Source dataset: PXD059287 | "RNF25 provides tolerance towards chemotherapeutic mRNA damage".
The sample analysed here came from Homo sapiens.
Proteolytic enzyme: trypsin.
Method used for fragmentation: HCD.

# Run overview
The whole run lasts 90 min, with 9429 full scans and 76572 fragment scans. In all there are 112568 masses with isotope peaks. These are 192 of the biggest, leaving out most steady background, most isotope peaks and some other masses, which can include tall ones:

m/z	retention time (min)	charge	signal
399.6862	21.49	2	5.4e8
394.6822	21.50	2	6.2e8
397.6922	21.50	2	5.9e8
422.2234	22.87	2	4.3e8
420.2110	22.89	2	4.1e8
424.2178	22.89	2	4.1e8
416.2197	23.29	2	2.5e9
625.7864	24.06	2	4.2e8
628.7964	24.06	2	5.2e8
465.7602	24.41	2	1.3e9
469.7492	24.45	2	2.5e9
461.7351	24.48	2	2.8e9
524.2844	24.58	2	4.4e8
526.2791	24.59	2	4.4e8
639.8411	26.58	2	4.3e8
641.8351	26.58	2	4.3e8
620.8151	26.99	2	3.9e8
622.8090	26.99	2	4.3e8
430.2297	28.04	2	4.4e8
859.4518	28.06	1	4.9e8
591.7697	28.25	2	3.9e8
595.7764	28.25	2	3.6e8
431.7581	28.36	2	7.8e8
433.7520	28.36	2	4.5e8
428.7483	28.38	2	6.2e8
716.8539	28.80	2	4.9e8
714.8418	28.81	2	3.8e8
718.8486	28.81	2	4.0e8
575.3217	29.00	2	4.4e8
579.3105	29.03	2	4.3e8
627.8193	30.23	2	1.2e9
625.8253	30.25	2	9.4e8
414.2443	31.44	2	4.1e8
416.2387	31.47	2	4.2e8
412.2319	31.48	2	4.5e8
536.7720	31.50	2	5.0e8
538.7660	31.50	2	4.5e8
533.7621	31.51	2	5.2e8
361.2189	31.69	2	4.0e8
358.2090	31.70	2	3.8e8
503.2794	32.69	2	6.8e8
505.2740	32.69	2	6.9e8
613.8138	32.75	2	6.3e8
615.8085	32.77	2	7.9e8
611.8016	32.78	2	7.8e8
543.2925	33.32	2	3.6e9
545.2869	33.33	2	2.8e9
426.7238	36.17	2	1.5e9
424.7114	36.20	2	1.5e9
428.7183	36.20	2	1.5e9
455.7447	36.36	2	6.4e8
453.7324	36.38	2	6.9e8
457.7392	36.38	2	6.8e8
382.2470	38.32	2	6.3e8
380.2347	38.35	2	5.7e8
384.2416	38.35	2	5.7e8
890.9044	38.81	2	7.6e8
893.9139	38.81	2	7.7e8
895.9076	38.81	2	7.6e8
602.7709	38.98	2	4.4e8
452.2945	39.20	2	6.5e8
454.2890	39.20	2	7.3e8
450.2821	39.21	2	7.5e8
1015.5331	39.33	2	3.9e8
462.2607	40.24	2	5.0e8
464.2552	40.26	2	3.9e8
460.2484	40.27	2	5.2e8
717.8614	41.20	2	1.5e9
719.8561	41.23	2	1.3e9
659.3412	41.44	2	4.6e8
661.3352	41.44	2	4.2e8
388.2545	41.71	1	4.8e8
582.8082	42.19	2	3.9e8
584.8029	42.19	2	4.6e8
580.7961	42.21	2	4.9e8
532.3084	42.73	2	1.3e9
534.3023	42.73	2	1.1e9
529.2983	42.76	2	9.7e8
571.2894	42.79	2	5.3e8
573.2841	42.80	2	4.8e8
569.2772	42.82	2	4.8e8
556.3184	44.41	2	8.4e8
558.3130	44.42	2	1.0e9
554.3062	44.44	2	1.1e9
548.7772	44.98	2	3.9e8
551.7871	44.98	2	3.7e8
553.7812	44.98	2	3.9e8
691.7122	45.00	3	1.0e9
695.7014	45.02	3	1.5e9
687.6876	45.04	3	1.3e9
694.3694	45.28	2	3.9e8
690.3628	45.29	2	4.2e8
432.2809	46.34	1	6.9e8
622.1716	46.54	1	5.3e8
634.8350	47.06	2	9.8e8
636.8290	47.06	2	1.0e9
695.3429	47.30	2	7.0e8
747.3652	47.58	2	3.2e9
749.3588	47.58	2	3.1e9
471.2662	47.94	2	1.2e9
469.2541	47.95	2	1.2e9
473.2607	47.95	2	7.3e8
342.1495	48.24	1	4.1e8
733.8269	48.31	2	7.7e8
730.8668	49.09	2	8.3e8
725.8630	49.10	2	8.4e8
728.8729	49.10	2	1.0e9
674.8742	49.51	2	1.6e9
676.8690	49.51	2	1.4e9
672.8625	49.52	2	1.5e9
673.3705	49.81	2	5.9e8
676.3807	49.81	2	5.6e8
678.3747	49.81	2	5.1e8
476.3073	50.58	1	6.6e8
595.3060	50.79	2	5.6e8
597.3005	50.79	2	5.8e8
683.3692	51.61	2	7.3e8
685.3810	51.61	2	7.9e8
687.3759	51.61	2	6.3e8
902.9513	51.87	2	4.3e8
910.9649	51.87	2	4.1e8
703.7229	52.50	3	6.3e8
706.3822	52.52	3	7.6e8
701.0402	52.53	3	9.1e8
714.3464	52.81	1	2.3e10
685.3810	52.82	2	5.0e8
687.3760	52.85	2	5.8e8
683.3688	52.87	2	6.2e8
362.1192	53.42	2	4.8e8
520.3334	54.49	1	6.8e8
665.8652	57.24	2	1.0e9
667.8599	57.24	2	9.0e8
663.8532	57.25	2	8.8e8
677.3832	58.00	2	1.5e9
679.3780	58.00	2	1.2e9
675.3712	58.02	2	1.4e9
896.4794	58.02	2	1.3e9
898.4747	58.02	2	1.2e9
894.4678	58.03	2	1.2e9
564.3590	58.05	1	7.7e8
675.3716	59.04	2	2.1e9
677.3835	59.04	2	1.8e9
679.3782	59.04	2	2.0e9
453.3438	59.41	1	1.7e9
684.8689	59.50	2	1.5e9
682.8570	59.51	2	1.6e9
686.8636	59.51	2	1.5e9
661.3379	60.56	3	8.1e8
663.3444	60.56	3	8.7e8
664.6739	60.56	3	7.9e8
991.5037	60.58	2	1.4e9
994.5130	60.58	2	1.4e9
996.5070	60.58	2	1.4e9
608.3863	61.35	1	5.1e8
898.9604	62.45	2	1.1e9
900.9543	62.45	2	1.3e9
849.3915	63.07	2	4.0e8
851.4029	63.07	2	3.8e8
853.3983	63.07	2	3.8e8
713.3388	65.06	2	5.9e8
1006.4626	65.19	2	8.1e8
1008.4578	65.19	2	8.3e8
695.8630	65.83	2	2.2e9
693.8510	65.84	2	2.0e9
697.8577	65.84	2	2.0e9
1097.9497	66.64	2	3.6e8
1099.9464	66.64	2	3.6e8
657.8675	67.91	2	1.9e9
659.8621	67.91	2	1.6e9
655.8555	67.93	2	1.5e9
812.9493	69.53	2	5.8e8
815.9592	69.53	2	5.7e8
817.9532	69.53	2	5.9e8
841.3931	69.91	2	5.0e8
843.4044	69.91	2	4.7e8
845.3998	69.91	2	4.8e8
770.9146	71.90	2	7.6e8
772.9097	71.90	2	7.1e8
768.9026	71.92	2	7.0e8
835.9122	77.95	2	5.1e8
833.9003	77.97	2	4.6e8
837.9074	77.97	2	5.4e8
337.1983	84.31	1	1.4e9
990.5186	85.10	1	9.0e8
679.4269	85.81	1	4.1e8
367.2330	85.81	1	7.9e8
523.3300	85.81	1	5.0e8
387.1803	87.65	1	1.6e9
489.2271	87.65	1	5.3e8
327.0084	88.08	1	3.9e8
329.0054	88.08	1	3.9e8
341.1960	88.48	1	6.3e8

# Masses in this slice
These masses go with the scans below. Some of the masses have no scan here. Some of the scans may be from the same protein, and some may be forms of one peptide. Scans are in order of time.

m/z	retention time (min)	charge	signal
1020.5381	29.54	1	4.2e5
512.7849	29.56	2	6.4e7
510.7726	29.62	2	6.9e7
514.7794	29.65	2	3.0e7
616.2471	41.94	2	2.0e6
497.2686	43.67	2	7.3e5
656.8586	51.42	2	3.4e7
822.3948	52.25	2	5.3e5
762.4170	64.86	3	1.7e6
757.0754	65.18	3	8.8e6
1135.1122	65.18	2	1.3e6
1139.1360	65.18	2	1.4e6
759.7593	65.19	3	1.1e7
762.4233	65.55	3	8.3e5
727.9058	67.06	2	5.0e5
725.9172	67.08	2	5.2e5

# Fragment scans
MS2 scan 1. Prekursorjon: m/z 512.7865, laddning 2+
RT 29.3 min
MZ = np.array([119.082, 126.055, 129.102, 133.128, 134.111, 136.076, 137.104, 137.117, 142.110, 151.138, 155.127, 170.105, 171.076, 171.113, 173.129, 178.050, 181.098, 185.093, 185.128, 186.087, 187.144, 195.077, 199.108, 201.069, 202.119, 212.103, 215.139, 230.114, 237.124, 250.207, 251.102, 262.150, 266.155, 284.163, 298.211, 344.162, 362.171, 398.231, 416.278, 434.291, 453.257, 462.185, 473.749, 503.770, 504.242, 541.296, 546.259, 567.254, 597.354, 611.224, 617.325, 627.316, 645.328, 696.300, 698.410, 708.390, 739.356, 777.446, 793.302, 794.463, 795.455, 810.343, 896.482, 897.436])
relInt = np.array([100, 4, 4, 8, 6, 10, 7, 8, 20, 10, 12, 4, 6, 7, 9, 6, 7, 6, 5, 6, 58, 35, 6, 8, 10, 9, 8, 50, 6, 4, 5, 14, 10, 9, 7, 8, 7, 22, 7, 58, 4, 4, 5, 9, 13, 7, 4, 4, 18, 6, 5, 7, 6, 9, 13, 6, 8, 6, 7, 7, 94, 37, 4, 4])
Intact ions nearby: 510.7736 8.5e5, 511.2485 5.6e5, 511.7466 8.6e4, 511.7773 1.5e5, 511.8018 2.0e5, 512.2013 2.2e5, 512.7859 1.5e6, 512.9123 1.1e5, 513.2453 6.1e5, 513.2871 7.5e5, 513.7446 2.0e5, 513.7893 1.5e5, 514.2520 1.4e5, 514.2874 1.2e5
First choice: TQPTYPSVK[Label:2H(4)], very strong, 99%
From: NF-kappa-B-repressing factor (NKRF, O15226)
Assignments: y1-H2O = 133.128, y1-NH3 = 134.111, Y immonium = 136.076, y1 = 151.138, a2 = 202.119, b2-H2O = 212.103, b2 = 230.114, y2 = 250.207, internal PSV = 284.163, internal PTY-H2O = 344.162, internal PTY = 362.171, y7 2+ = 398.231, y4-H2O = 416.278, y4 = 434.291, y8-H2O 2+ = 453.257, internal PTYPS = 546.259, y5 = 597.354, internal PTYPSV = 645.328, y6 = 698.410, y7-H2O = 777.446, y7 = 795.455

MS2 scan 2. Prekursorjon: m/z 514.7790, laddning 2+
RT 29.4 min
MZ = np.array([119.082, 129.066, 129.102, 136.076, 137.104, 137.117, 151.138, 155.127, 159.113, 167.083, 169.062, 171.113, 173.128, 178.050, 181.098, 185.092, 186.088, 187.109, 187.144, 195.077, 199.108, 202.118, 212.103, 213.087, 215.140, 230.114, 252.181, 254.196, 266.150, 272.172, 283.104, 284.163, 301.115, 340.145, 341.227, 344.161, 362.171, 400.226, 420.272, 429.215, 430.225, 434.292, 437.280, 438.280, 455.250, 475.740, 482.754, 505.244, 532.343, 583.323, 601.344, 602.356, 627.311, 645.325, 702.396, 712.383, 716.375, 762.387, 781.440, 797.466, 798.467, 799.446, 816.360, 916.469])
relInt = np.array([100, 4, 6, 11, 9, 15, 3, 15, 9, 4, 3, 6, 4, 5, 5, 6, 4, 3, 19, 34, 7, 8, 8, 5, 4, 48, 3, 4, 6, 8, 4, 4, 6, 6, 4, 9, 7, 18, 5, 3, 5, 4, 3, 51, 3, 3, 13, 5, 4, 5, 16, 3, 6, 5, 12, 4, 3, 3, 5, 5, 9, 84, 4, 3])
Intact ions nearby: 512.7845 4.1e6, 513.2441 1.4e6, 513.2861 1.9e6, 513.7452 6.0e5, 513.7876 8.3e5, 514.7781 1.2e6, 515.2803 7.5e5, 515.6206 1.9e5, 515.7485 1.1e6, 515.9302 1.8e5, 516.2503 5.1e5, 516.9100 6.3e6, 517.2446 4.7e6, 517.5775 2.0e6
Against scan 1, the neutral mass is about 3.98 Da heavier. The peaks in common include scan 1's b2. Moved by the same mass: scan 1's y1 to 155.127, y2 to 254.196, y4 to 438.280, y5 to 601.344, y6 to 702.396.
First choice: TQPTYPSVK[Label:13C(6)15N(2)], very strong, 99%
From: NF-kappa-B-repressing factor (NKRF, O15226)
Assignments: Y immonium = 136.076, y1-H2O = 137.117, y1 = 155.127, internal SV-CO = 159.113, internal PS-H2O = 167.083, internal PT-CO = 171.113, internal PT-H2O = 181.098, internal PS = 185.092, internal SV = 187.109, internal PT = 199.108, a2 = 202.118, b2-H2O = 212.103, b2-NH3 = 213.087, b2 = 230.114, y2 = 254.196, internal PSV-H2O = 266.150, internal PSV = 284.163, y3 = 341.227, internal PTY-H2O = 344.161, internal PTY = 362.171, y7 2+ = 400.226, y4-H2O = 420.272, y4 = 438.280, y8-H2O 2+ = 455.250, y5 = 601.344, internal PTYPSV = 645.325, y6 = 702.396, y7-H2O = 781.440, y7 = 799.446

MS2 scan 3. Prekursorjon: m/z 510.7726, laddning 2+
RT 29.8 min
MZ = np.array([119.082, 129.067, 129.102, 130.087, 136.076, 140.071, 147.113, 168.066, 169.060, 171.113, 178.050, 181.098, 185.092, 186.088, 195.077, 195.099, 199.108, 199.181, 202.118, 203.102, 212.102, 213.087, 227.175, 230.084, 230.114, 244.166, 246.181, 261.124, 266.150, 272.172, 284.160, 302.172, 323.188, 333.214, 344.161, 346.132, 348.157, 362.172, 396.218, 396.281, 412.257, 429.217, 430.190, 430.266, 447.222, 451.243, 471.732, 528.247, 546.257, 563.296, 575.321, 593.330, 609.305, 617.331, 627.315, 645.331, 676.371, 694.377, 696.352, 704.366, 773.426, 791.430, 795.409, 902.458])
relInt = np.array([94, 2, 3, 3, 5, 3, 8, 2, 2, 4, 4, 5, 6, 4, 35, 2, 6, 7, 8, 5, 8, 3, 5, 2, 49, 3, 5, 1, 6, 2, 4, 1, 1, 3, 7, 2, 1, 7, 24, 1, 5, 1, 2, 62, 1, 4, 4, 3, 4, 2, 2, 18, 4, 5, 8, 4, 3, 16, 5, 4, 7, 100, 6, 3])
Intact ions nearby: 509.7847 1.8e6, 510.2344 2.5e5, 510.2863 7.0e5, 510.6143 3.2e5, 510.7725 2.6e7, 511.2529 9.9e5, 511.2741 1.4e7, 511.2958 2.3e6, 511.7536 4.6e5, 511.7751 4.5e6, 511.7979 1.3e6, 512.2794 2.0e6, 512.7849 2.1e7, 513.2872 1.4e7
Against scan 1, this peptide measures about 4.03 Da lighter. Shared peaks include scan 1's b2. Moved by the same mass: that scan's y1 to 147.113, y2 to 246.181, y4 to 430.266, y5 to 593.330, y6 to 694.377.
First choice: TQPTYPSVK, very strong, 99%
From: NF-kappa-B-repressing factor (NKRF, O15226)
Assignments: y1-H2O = 129.102, y1-NH3 = 130.087, Y immonium = 136.076, y1 = 147.113, internal PT-CO = 171.113, internal PT-H2O = 181.098, internal PS = 185.092, internal PT = 199.108, a2 = 202.118, b2-H2O = 212.102, b2-NH3 = 213.087, b2 = 230.114, y2 = 246.181, internal YP = 261.124, internal PSV-H2O = 266.150, internal PSV = 284.160, y3 = 333.214, internal PTY-H2O = 344.161, internal YPS = 348.157, internal PTY = 362.172, y7 2+ = 396.218, y4-H2O = 412.257, y4 = 430.266, internal YPSV = 447.222, y8-H2O 2+ = 451.243, internal PTYPS = 546.257, y5-H2O = 575.321, y5 = 593.330, y6-H2O = 676.371, y6 = 694.377, y7-H2O = 773.426, y7 = 791.430, y8-NH3 = 902.458

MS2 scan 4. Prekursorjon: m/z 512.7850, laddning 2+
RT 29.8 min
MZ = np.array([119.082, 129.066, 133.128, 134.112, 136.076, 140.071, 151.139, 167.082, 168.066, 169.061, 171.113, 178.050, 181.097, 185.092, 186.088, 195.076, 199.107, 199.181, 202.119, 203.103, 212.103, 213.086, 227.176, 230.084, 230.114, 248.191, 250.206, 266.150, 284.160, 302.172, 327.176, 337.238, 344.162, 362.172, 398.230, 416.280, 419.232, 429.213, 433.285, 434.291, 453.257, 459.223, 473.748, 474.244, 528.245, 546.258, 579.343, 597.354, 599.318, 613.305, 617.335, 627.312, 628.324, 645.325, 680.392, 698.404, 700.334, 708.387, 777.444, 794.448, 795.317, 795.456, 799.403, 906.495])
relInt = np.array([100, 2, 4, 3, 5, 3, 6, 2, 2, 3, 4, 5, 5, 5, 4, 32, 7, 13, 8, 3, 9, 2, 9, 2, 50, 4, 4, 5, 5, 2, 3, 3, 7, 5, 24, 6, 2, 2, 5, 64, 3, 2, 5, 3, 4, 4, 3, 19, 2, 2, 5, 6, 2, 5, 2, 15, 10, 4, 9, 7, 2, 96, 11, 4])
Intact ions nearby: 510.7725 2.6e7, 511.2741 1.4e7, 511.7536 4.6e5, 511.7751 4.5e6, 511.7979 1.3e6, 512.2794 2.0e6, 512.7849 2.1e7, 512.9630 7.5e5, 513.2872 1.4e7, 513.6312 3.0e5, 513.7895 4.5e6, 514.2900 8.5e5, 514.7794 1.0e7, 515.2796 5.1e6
Same precursor as scan 1 and at about the same time. Shared peaks include scan 1's b2, y1, y2, y4, y5, y6, y7 and y7 2+.
First choice: TQPTYPSVK[Label:2H(4)], very strong, 99%
From: NF-kappa-B-repressing factor (NKRF, O15226)
Assignments: y1-H2O = 133.128, y1-NH3 = 134.112, Y immonium = 136.076, y1 = 151.139, internal PS-H2O = 167.082, internal PT-CO = 171.113, internal PT-H2O = 181.097, internal PS = 185.092, internal PT = 199.107, a2 = 202.119, b2-H2O = 212.103, b2-NH3 = 213.086, b2 = 230.114, y2 = 250.206, internal PSV-H2O = 266.150, internal PSV = 284.160, y3 = 337.238, internal PTY-H2O = 344.162, internal PTY = 362.172, y7 2+ = 398.230, y4-H2O = 416.280, y4 = 434.291, y8-H2O 2+ = 453.257, internal PTYP = 459.223, internal PTYPS = 546.258, y5-H2O = 579.343, y5 = 597.354, internal PTYPSV = 645.325, y6-H2O = 680.392, y6 = 698.404, y7-H2O = 777.444, y7 = 795.456, y8-NH3 = 906.495

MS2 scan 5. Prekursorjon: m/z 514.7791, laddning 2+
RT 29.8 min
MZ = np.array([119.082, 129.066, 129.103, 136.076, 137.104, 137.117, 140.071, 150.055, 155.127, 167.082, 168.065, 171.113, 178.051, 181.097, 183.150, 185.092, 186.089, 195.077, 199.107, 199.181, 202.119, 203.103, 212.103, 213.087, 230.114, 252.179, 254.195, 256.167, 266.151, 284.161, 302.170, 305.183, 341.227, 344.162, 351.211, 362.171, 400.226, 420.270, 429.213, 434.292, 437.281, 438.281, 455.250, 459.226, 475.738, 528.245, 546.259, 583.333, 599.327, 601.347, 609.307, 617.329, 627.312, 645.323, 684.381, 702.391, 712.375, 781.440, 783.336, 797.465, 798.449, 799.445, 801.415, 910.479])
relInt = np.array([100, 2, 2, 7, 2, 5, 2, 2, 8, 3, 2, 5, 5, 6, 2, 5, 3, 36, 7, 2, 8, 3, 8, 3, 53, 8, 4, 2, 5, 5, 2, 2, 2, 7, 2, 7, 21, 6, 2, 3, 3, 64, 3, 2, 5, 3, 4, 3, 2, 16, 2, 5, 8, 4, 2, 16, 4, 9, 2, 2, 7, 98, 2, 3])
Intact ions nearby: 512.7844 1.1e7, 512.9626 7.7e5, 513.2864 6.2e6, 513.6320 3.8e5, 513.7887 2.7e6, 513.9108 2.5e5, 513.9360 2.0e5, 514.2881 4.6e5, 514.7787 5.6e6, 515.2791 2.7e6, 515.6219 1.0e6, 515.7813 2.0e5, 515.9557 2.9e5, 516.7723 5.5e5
Same precursor as scan 2 and at about the same time. Shared peaks include scan 2's y1, y2, y3, y4, y5, y6, y7 and y7 2+.
First choice: TQPTYPSVK[Label:13C(6)15N(2)], very strong, 99%
From: NF-kappa-B-repressing factor (NKRF, O15226)
Assignments: Y immonium = 136.076, y1-H2O = 137.117, y1 = 155.127, internal PS-H2O = 167.082, internal PT-CO = 171.113, internal PT-H2O = 181.097, internal PS = 185.092, internal PT = 199.107, a2 = 202.119, b2-H2O = 212.103, b2-NH3 = 213.087, b2 = 230.114, y2 = 254.195, internal PSV-H2O = 266.151, internal PSV = 284.161, y3 = 341.227, internal PTY-H2O = 344.162, internal PTY = 362.171, y7 2+ = 400.226, y4-H2O = 420.270, y4 = 438.281, y8-H2O 2+ = 455.250, internal PTYP = 459.226, internal PTYPS = 546.259, y5-H2O = 583.333, y5 = 601.347, internal PTYPSV = 645.323, y6-H2O = 684.381, y6 = 702.391, y7-H2O = 781.440, y7 = 799.445, y8-NH3 = 910.479

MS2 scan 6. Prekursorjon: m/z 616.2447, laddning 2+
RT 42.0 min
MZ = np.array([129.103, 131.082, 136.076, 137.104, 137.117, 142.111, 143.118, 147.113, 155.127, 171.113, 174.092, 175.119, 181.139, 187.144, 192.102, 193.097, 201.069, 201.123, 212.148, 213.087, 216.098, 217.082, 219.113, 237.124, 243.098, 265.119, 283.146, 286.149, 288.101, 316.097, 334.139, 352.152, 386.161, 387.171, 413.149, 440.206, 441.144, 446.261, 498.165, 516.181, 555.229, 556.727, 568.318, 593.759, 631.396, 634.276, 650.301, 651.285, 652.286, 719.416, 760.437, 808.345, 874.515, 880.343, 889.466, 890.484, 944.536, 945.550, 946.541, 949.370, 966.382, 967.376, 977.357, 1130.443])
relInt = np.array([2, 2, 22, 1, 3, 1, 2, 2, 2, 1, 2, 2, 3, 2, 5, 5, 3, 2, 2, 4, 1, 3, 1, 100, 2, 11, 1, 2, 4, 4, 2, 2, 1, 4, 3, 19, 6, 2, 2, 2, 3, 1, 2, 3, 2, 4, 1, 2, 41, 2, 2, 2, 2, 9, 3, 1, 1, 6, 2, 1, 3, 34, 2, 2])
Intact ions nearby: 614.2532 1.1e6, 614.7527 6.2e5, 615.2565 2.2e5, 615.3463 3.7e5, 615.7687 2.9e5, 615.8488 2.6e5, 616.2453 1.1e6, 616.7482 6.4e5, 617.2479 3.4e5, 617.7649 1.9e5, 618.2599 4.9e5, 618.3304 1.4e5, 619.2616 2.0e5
First choice: TYSC[+125.0477]PDC[+125.0477]GK[+8.0142], strong, 90%
From: Zinc finger protein 768 (ZNF768, Q9H5H4)
Assignments: Y immonium = 136.076, y1-H2O = 137.117, y1 = 155.127, y2 = 212.148, internal PD = 213.087, a2 = 237.124, b2 = 265.119, internal SC[+125.0477]-CO = 288.101, internal SC[+125.0477] = 316.097, b3-H2O = 334.139, b3 = 352.152, internal SC[+125.0477]P = 413.149, y3 = 440.206, internal C[+125.0477]PD = 441.144, internal PDC[+125.0477]G = 498.165, y4 = 555.229, y5-H2O = 634.276, y5 = 652.286, y6 = 880.343, y7-H2O = 949.370, y7 = 967.376, y8 = 1130.443

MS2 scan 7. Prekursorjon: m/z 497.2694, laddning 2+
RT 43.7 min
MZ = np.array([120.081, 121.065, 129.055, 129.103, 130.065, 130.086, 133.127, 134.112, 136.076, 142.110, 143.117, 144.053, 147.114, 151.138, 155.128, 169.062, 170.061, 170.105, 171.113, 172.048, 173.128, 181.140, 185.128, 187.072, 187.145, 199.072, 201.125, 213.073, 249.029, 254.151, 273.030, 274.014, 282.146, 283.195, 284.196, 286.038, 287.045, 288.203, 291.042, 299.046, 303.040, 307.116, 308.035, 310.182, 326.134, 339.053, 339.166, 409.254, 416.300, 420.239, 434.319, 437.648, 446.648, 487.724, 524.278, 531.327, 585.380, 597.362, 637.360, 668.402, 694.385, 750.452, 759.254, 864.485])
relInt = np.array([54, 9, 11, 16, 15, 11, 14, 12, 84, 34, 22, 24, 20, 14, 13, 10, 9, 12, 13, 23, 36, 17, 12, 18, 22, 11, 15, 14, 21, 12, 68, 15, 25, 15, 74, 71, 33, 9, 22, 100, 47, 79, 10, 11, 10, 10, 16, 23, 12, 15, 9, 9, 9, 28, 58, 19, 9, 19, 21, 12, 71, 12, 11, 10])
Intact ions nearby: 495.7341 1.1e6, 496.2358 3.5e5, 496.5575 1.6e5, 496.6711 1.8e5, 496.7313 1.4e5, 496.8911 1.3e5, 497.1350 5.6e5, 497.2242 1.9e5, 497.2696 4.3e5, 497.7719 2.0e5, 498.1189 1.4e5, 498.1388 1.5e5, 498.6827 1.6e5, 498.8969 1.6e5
First choice: EGLGLDVER[Label:13C(6)], very strong, 99%
From: NF-kappa-B-repressing factor (NKRF, O15226)
Assignments: b2-H2O = 169.062, y1 = 181.140, b2 = 187.072, b3-H2O = 282.146, y2 = 310.182, b4-H2O = 339.166, y3 = 409.254, y4 = 524.278, y5 = 637.360, y6 = 694.385, y8 = 864.485

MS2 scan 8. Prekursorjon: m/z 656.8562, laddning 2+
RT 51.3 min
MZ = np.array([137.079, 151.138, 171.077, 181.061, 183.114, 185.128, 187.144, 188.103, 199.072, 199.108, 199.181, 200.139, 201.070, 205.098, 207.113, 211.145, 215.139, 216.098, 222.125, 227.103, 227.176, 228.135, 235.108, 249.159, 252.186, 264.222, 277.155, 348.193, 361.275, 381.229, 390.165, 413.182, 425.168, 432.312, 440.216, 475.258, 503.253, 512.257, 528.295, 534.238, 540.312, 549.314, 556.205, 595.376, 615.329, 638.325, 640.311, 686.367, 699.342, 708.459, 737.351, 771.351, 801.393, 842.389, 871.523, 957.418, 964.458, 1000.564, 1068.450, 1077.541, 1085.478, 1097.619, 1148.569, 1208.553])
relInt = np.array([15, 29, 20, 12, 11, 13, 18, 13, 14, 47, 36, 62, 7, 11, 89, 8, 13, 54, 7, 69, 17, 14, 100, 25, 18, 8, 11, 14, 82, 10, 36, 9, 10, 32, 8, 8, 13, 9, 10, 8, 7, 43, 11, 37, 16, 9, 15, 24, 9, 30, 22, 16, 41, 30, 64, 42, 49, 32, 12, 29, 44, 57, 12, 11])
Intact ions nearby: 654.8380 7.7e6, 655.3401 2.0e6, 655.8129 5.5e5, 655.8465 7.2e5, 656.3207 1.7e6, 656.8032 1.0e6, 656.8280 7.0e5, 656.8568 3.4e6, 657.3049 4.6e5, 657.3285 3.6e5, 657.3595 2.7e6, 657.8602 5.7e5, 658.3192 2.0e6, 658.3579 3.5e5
First choice: TNPEYIYAPLK[Label:2H(4)], very strong, 99%
From: NF-kappa-B-repressing factor (NKRF, O15226)
Assignments: y1 = 151.138, a2 = 188.103, b2-NH3 = 199.072, b2 = 216.098, y2 = 264.222, internal IYA = 348.193, y3 = 361.275, internal PEY = 390.165, b4-NH3 = 425.168, y4 = 432.312, internal YIY = 440.216, internal PEYI = 503.253, y9-H2O 2+ = 540.312, y9 2+ = 549.314, y5 = 595.376, y6 = 708.459, internal PEYIYA = 737.351, y7 = 871.523, y8 = 1000.564, y9 = 1097.619

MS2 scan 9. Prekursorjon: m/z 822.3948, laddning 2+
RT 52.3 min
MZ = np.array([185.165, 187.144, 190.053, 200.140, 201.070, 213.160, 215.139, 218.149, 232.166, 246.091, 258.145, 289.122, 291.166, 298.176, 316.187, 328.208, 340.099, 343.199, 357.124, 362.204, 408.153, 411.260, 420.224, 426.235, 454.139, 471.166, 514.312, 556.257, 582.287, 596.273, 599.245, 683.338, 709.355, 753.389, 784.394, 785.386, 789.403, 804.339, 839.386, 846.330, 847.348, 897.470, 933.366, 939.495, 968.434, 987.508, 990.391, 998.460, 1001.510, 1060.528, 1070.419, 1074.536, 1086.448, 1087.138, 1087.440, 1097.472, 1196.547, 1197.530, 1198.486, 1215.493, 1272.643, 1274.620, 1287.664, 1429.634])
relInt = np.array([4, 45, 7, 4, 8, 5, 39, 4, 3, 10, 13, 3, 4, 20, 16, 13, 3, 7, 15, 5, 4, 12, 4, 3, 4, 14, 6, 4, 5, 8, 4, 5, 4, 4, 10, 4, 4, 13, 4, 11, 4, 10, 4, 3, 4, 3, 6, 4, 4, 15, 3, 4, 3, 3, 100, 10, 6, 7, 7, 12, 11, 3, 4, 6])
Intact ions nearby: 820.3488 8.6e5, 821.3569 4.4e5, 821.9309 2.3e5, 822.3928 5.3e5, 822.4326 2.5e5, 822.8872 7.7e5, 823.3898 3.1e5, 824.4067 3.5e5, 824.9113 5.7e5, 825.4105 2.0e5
First choice: C[+125.0477]QNIYLTTGYAGSK, strong, 90%
From: NF-kappa-B-repressing factor (NKRF, O15226)
Assignments: a1 = 201.070, y3 = 291.166, b2-NH3 = 340.099, b2 = 357.124, y4 = 362.204, b3-NH3 = 454.139, b3 = 471.166, y6 = 582.287, y7 = 683.338, y8 = 784.394, y9 = 897.470, y10 = 1060.528, y12 = 1287.664
Probably co-isolated: GGLGYVEETSEFEAR (2+, m/z 822.39): y7 = 839.386, y8 = 968.434, y9 = 1097.472, y10 = 1196.547

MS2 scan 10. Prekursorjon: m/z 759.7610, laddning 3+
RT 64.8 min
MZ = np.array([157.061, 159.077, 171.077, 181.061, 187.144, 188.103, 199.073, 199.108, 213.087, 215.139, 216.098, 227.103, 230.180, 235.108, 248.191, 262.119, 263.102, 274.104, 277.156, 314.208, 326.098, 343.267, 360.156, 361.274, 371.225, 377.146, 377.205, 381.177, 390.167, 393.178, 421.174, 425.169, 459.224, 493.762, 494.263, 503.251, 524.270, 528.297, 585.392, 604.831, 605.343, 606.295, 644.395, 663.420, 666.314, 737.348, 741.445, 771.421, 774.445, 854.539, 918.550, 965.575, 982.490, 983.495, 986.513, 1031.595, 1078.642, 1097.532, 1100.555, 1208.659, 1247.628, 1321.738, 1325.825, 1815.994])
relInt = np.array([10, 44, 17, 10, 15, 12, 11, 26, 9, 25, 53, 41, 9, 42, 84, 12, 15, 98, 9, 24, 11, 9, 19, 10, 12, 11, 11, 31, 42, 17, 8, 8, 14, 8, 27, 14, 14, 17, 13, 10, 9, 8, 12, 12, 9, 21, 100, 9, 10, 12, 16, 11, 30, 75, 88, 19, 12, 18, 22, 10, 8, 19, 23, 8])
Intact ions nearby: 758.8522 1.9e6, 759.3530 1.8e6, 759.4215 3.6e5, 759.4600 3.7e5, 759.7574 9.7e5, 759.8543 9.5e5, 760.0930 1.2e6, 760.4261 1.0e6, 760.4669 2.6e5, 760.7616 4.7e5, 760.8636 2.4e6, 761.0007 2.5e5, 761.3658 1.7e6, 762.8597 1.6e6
Against scan 8, the neutral mass is about 964.56 Da heavier. The peaks in common include that scan's b2. Moved by the same mass, divided by the ion's charge: that scan's y3 to 1325.825 (y12 here), y9 2+ to 1031.595 (y18 2+ here).
First choice: TNPEYIYAPLK[Label:2H(4)]EIPPADIPK[Label:2H(4)], strong, 90%
From: NF-kappa-B-repressing factor (NKRF, O15226)
Assignments: a2 = 188.103, b2-NH3 = 199.073, b2 = 216.098, y2-H2O = 230.180, y2 = 248.191, y3-H2O = 343.267, y3 = 361.274, y7 2+ = 371.225, internal PPAD = 381.177, internal PEY = 390.167, b4-NH3 = 425.169, internal PPADI = 494.263, internal PEYI = 503.251, internal PLK[Label:2H(4)]EI = 585.392, y6 = 644.395, y12 2+ = 663.420, internal PEYIY = 666.314, internal PEYIYA = 737.348, y7 = 741.445, y8 = 854.539, y16 2+ = 918.550, y9-H2O = 965.575, y18 2+ = 1031.595, y12 = 1325.825

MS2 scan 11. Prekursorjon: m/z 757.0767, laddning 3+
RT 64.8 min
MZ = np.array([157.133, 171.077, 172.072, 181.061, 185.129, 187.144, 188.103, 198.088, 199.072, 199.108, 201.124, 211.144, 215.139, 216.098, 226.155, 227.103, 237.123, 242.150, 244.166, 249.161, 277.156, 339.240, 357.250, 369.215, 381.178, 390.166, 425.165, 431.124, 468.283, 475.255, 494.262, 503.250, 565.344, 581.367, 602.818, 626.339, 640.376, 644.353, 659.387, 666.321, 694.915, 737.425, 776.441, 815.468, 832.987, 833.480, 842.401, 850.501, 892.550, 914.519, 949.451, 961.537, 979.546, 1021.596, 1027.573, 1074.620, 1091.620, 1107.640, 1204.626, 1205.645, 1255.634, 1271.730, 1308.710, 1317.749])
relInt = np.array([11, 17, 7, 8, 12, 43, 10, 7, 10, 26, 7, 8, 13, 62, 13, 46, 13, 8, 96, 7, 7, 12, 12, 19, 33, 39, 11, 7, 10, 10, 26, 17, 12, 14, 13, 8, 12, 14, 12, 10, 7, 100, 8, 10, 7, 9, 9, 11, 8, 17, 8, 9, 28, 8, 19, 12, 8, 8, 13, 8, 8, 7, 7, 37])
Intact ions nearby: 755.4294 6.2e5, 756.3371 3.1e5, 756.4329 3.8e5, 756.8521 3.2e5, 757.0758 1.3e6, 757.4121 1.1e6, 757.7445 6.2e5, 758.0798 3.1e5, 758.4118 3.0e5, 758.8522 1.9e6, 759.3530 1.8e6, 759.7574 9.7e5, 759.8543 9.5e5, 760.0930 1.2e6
Relative to scan 10, the neutral mass is about 8.05 Da lighter. Recurring here: scan 10's b2. Moved by the same mass, divided by the ion's charge: scan 10's y12 2+ to 659.387, y16 2+ to 914.519, y18 2+ to 1027.573.
First choice: TNPEYIYAPLKEIPPADIPK, very strong, 99%
From: NF-kappa-B-repressing factor (NKRF, O15226)
Assignments: a2 = 188.103, b2-H2O = 198.088, b2-NH3 = 199.072, internal PE-CO = 199.108, internal PL = 211.144, b2 = 216.098, y2-H2O = 226.155, internal PE = 227.103, y2 = 244.166, internal YI-CO = 249.161, internal YI = 277.156, y3-H2O = 339.240, y3 = 357.250, y7 2+ = 369.215, internal PPAD = 381.178, internal PEY = 390.166, b4-NH3 = 425.165, internal PLKE = 468.283, internal PPADI = 494.262, internal PEYI = 503.250, internal PLKEI = 581.367, y6 = 640.376, y12 2+ = 659.387, y13 2+ = 694.915, y7 = 737.425, y14 2+ = 776.441, y15 2+ = 832.987, y8-NH3 = 833.480, y8 = 850.501, y16 2+ = 914.519, y9-H2O = 961.537, y9 = 979.546, y18 2+ = 1027.573, y10 = 1107.640

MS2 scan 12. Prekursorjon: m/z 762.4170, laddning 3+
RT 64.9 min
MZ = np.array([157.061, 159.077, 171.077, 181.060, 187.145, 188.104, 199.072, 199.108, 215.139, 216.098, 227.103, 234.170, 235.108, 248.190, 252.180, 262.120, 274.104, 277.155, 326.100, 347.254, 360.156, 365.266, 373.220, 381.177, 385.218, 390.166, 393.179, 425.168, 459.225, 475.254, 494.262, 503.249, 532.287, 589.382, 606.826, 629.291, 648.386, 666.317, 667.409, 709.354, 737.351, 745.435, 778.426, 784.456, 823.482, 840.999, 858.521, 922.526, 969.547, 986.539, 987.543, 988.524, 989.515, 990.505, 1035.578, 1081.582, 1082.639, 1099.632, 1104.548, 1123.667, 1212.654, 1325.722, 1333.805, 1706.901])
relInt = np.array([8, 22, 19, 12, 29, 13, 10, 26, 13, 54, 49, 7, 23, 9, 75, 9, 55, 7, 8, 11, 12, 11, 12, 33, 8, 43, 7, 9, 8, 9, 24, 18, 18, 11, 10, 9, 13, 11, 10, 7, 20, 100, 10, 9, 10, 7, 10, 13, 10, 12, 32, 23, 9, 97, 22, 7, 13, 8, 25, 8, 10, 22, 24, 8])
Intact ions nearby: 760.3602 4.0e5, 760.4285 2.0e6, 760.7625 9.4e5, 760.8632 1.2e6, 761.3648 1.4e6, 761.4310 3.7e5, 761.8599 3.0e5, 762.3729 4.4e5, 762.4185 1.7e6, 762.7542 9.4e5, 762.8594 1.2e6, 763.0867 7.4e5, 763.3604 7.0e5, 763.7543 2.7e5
Relative to scan 11, this peptide measures about 16.02 Da heavier. The peaks in common include scan 11's b2. Shifted by that mass, divided by the ion's charge: that scan's y10 to 1123.667, y12 2+ to 667.409, y14 2+ to 784.456, y15 2+ to 840.999, y16 2+ to 922.526.
First choice: TNPEYIYAPLK[Label:13C(6)15N(2)]EIPPADIPK[Label:13C(6)15N(2)], very strong, 99%
From: NF-kappa-B-repressing factor (NKRF, O15226)
Assignments: a2 = 188.104, b2-NH3 = 199.072, b2 = 216.098, y2-H2O = 234.170, y2 = 252.180, y3-H2O = 347.254, y3 = 365.266, y7 2+ = 373.220, internal PPAD = 381.177, internal PEY = 390.166, b4-NH3 = 425.168, internal PPADI = 494.262, internal PEYI = 503.249, internal PLK[Label:13C(6)15N(2)]EI = 589.382, y6 = 648.386, internal PEYIY = 666.317, y12 2+ = 667.409, internal PEYIYA = 737.351, y7 = 745.435, y14 2+ = 784.456, y15 2+ = 840.999, y8 = 858.521, y16 2+ = 922.526, y9-H2O = 969.547, y18 2+ = 1035.578, y10 = 1123.667, y12 = 1333.805

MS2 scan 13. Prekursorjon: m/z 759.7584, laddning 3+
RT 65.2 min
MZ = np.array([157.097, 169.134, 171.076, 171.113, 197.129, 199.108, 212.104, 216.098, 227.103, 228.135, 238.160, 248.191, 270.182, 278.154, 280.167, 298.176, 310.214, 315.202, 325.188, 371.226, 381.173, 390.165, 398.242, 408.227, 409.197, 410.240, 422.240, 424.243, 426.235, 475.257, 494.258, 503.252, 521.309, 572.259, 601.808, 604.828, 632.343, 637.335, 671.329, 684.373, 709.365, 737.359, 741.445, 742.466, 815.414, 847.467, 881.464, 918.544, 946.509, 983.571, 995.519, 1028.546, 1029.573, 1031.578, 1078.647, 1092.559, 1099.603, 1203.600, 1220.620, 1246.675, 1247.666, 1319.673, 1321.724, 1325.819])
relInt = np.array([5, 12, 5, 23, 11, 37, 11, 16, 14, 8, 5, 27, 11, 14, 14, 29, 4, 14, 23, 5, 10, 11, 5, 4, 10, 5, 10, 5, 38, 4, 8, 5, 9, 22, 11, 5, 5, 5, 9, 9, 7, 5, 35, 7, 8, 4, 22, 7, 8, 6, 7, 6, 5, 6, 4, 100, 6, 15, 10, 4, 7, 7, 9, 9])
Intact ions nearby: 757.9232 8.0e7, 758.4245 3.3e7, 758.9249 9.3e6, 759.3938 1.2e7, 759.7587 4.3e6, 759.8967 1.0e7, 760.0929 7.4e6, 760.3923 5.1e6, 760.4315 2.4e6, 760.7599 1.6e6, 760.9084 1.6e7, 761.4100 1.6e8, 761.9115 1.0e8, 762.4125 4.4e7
Same precursor as scan 10 and at about the same time. Recurring here: scan 10's b2, y2, y7, y7 2+, y12 and y16 2+.
First choice: TNPEYIYAPLK[Label:2H(4)]EIPPADIPK[Label:2H(4)], moderate, 65% or something unlisted, very weak, 35%
From: NF-kappa-B-repressing factor (NKRF, O15226), if the peptide is right
Assignments: b2 = 216.098, y2 = 248.191, y7 2+ = 371.226, y7 = 741.445, y16 2+ = 918.544, y9 = 983.571, y12 = 1325.819

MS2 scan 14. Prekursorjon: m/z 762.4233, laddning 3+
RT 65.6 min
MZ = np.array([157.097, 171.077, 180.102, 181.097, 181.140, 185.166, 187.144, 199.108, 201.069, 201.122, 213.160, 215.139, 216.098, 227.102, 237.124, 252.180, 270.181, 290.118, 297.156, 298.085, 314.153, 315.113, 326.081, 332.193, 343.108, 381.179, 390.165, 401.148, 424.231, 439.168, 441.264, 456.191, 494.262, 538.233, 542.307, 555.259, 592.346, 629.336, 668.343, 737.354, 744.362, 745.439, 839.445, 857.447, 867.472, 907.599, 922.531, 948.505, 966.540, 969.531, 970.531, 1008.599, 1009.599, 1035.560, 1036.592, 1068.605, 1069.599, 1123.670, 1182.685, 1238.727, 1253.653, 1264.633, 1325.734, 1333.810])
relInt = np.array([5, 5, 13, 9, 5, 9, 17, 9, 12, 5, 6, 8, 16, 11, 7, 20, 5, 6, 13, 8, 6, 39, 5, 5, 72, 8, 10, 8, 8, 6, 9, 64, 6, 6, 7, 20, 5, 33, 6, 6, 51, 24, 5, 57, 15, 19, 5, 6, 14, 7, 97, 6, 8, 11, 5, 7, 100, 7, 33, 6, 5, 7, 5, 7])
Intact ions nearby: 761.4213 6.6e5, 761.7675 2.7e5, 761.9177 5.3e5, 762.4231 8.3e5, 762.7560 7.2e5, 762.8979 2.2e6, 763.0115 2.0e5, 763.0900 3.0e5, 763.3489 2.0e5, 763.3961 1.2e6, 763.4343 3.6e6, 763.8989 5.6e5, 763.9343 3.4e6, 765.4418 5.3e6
First choice: TNPEYIYAPLK[Label:13C(6)15N(2)]EIPPADIPK[Label:13C(6)15N(2)], very weak, 30% or something unlisted, moderate, 70%
From: NF-kappa-B-repressing factor (NKRF, O15226), if the peptide is right
Assignments: b2 = 216.098, y2 = 252.180, y7 = 745.439, y16 2+ = 922.531, y9-NH3 = 970.531, y10 = 1123.670, y12 = 1333.810

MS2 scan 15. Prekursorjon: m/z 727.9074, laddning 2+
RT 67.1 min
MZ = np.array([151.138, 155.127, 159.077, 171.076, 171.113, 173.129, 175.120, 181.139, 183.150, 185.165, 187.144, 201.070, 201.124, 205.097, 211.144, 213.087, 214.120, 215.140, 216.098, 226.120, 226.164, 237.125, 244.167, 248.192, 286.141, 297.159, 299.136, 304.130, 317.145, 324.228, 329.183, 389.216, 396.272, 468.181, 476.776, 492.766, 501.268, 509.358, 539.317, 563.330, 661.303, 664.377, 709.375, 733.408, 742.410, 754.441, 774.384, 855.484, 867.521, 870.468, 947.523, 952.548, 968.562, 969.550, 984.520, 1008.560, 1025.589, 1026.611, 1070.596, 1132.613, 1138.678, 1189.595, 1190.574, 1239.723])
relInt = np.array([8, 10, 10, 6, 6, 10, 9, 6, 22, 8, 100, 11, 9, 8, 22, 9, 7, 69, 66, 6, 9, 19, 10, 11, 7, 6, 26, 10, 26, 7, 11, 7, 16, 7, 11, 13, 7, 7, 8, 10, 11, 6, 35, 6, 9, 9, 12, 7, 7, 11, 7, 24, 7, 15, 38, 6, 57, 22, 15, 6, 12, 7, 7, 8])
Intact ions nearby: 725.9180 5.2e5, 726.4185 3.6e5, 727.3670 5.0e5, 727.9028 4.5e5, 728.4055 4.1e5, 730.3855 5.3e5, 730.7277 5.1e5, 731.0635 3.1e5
First choice: TNTIGTLNMLGLAK[Label:13C(6)15N(2)], very strong, 99%
From: UDP-glucuronic acid decarboxylase 1 (UXS1, Q8NBZ7)
Assignments: y1 = 155.127, b2 = 216.098, y2 = 226.164, b3-H2O = 299.136, b3 = 317.145, internal NTI = 329.183, y4 = 396.272, y5 = 509.358, y7 = 754.441, y8 = 867.521, y9 = 968.562, y10-NH3 = 1008.560, y10 = 1025.589, y11 = 1138.678, y12 = 1239.723

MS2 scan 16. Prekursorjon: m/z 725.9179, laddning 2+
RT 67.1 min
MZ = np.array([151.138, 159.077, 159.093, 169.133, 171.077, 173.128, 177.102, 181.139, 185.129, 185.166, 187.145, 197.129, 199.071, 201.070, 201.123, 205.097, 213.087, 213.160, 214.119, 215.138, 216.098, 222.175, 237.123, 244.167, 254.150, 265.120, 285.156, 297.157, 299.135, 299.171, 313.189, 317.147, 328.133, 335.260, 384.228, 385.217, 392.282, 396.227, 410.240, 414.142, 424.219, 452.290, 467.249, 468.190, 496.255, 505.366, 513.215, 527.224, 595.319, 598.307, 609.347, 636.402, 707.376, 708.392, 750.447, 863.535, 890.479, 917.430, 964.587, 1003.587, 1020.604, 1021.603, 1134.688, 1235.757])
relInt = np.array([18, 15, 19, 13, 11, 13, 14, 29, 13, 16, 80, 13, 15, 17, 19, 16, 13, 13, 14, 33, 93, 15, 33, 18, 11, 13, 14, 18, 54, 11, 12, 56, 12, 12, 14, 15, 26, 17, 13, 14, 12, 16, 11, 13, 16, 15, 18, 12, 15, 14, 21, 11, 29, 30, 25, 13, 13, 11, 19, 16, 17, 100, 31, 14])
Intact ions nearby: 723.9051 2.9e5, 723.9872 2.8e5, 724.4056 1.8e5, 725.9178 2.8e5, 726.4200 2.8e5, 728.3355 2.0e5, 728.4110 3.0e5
Against scan 15, this peptide measures about 3.98 Da lighter. Recurring here: that scan's b2 and b3. Moved by the same mass: that scan's y5 to 505.366, y7 to 750.447, y8 to 863.535, y9 to 964.587, y10 to 1021.603.
First choice: TNTIGTLNMLGLAK[Label:2H(4)], very strong, 99%
From: UDP-glucuronic acid decarboxylase 1 (UXS1, Q8NBZ7)
Assignments: y1 = 151.138, b2-NH3 = 199.071, b2 = 216.098, y2 = 222.175, b3-H2O = 299.135, b3 = 317.147, y3 = 335.260, y4 = 392.282, y5 = 505.366, y6 = 636.402, y7 = 750.447, y8 = 863.535, y9 = 964.587, y10-H2O = 1003.587, y10 = 1021.603, y11 = 1134.688

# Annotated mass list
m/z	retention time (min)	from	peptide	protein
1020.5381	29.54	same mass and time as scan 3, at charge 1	TQPTYPSVK	NKRF
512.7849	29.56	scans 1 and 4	TQPTYPSVK[Label:2H(4)]	NKRF
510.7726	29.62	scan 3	TQPTYPSVK	NKRF
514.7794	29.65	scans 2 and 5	TQPTYPSVK[Label:13C(6)15N(2)]	NKRF
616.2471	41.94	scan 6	TYSC[+125.0477]PDC[+125.0477]GK[+8.0142]	ZNF768
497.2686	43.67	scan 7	EGLGLDVER[Label:13C(6)]	NKRF
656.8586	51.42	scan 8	TNPEYIYAPLK[Label:2H(4)]	NKRF
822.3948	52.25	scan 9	C[+125.0477]QNIYLTTGYAGSK	NKRF
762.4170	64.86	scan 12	TNPEYIYAPLK[Label:13C(6)15N(2)]EIPPADIPK[Label:13C(6)15N(2)]	NKRF
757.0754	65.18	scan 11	TNPEYIYAPLKEIPPADIPK	NKRF
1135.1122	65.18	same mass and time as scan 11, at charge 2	TNPEYIYAPLKEIPPADIPK	NKRF
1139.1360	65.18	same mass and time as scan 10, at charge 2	TNPEYIYAPLK[Label:2H(4)]EIPPADIPK[Label:2H(4)]	NKRF
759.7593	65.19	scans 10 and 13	TNPEYIYAPLK[Label:2H(4)]EIPPADIPK[Label:2H(4)]	NKRF
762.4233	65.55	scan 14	TNPEYIYAPLK[Label:13C(6)15N(2)]EIPPADIPK[Label:13C(6)15N(2)] (only a guess)	NKRF, if the peptide is right
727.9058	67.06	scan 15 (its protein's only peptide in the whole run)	TNTIGTLNMLGLAK[Label:13C(6)15N(2)]	UXS1 (rests on one peptide)
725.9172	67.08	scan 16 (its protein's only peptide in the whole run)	TNTIGTLNMLGLAK[Label:2H(4)]	UXS1 (rests on one peptide)

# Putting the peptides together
- Scans 1, 2, 3, 4, 5, 7, 8, 9, 10, 11 and 12: 5 peptides of NF-kappa-B-repressing factor (NKRF, O15226). These scans cover residues 212-231, 246-259, 412-420 and 589-597 of its 690 residues. Scans 13 and 14 may belong here too.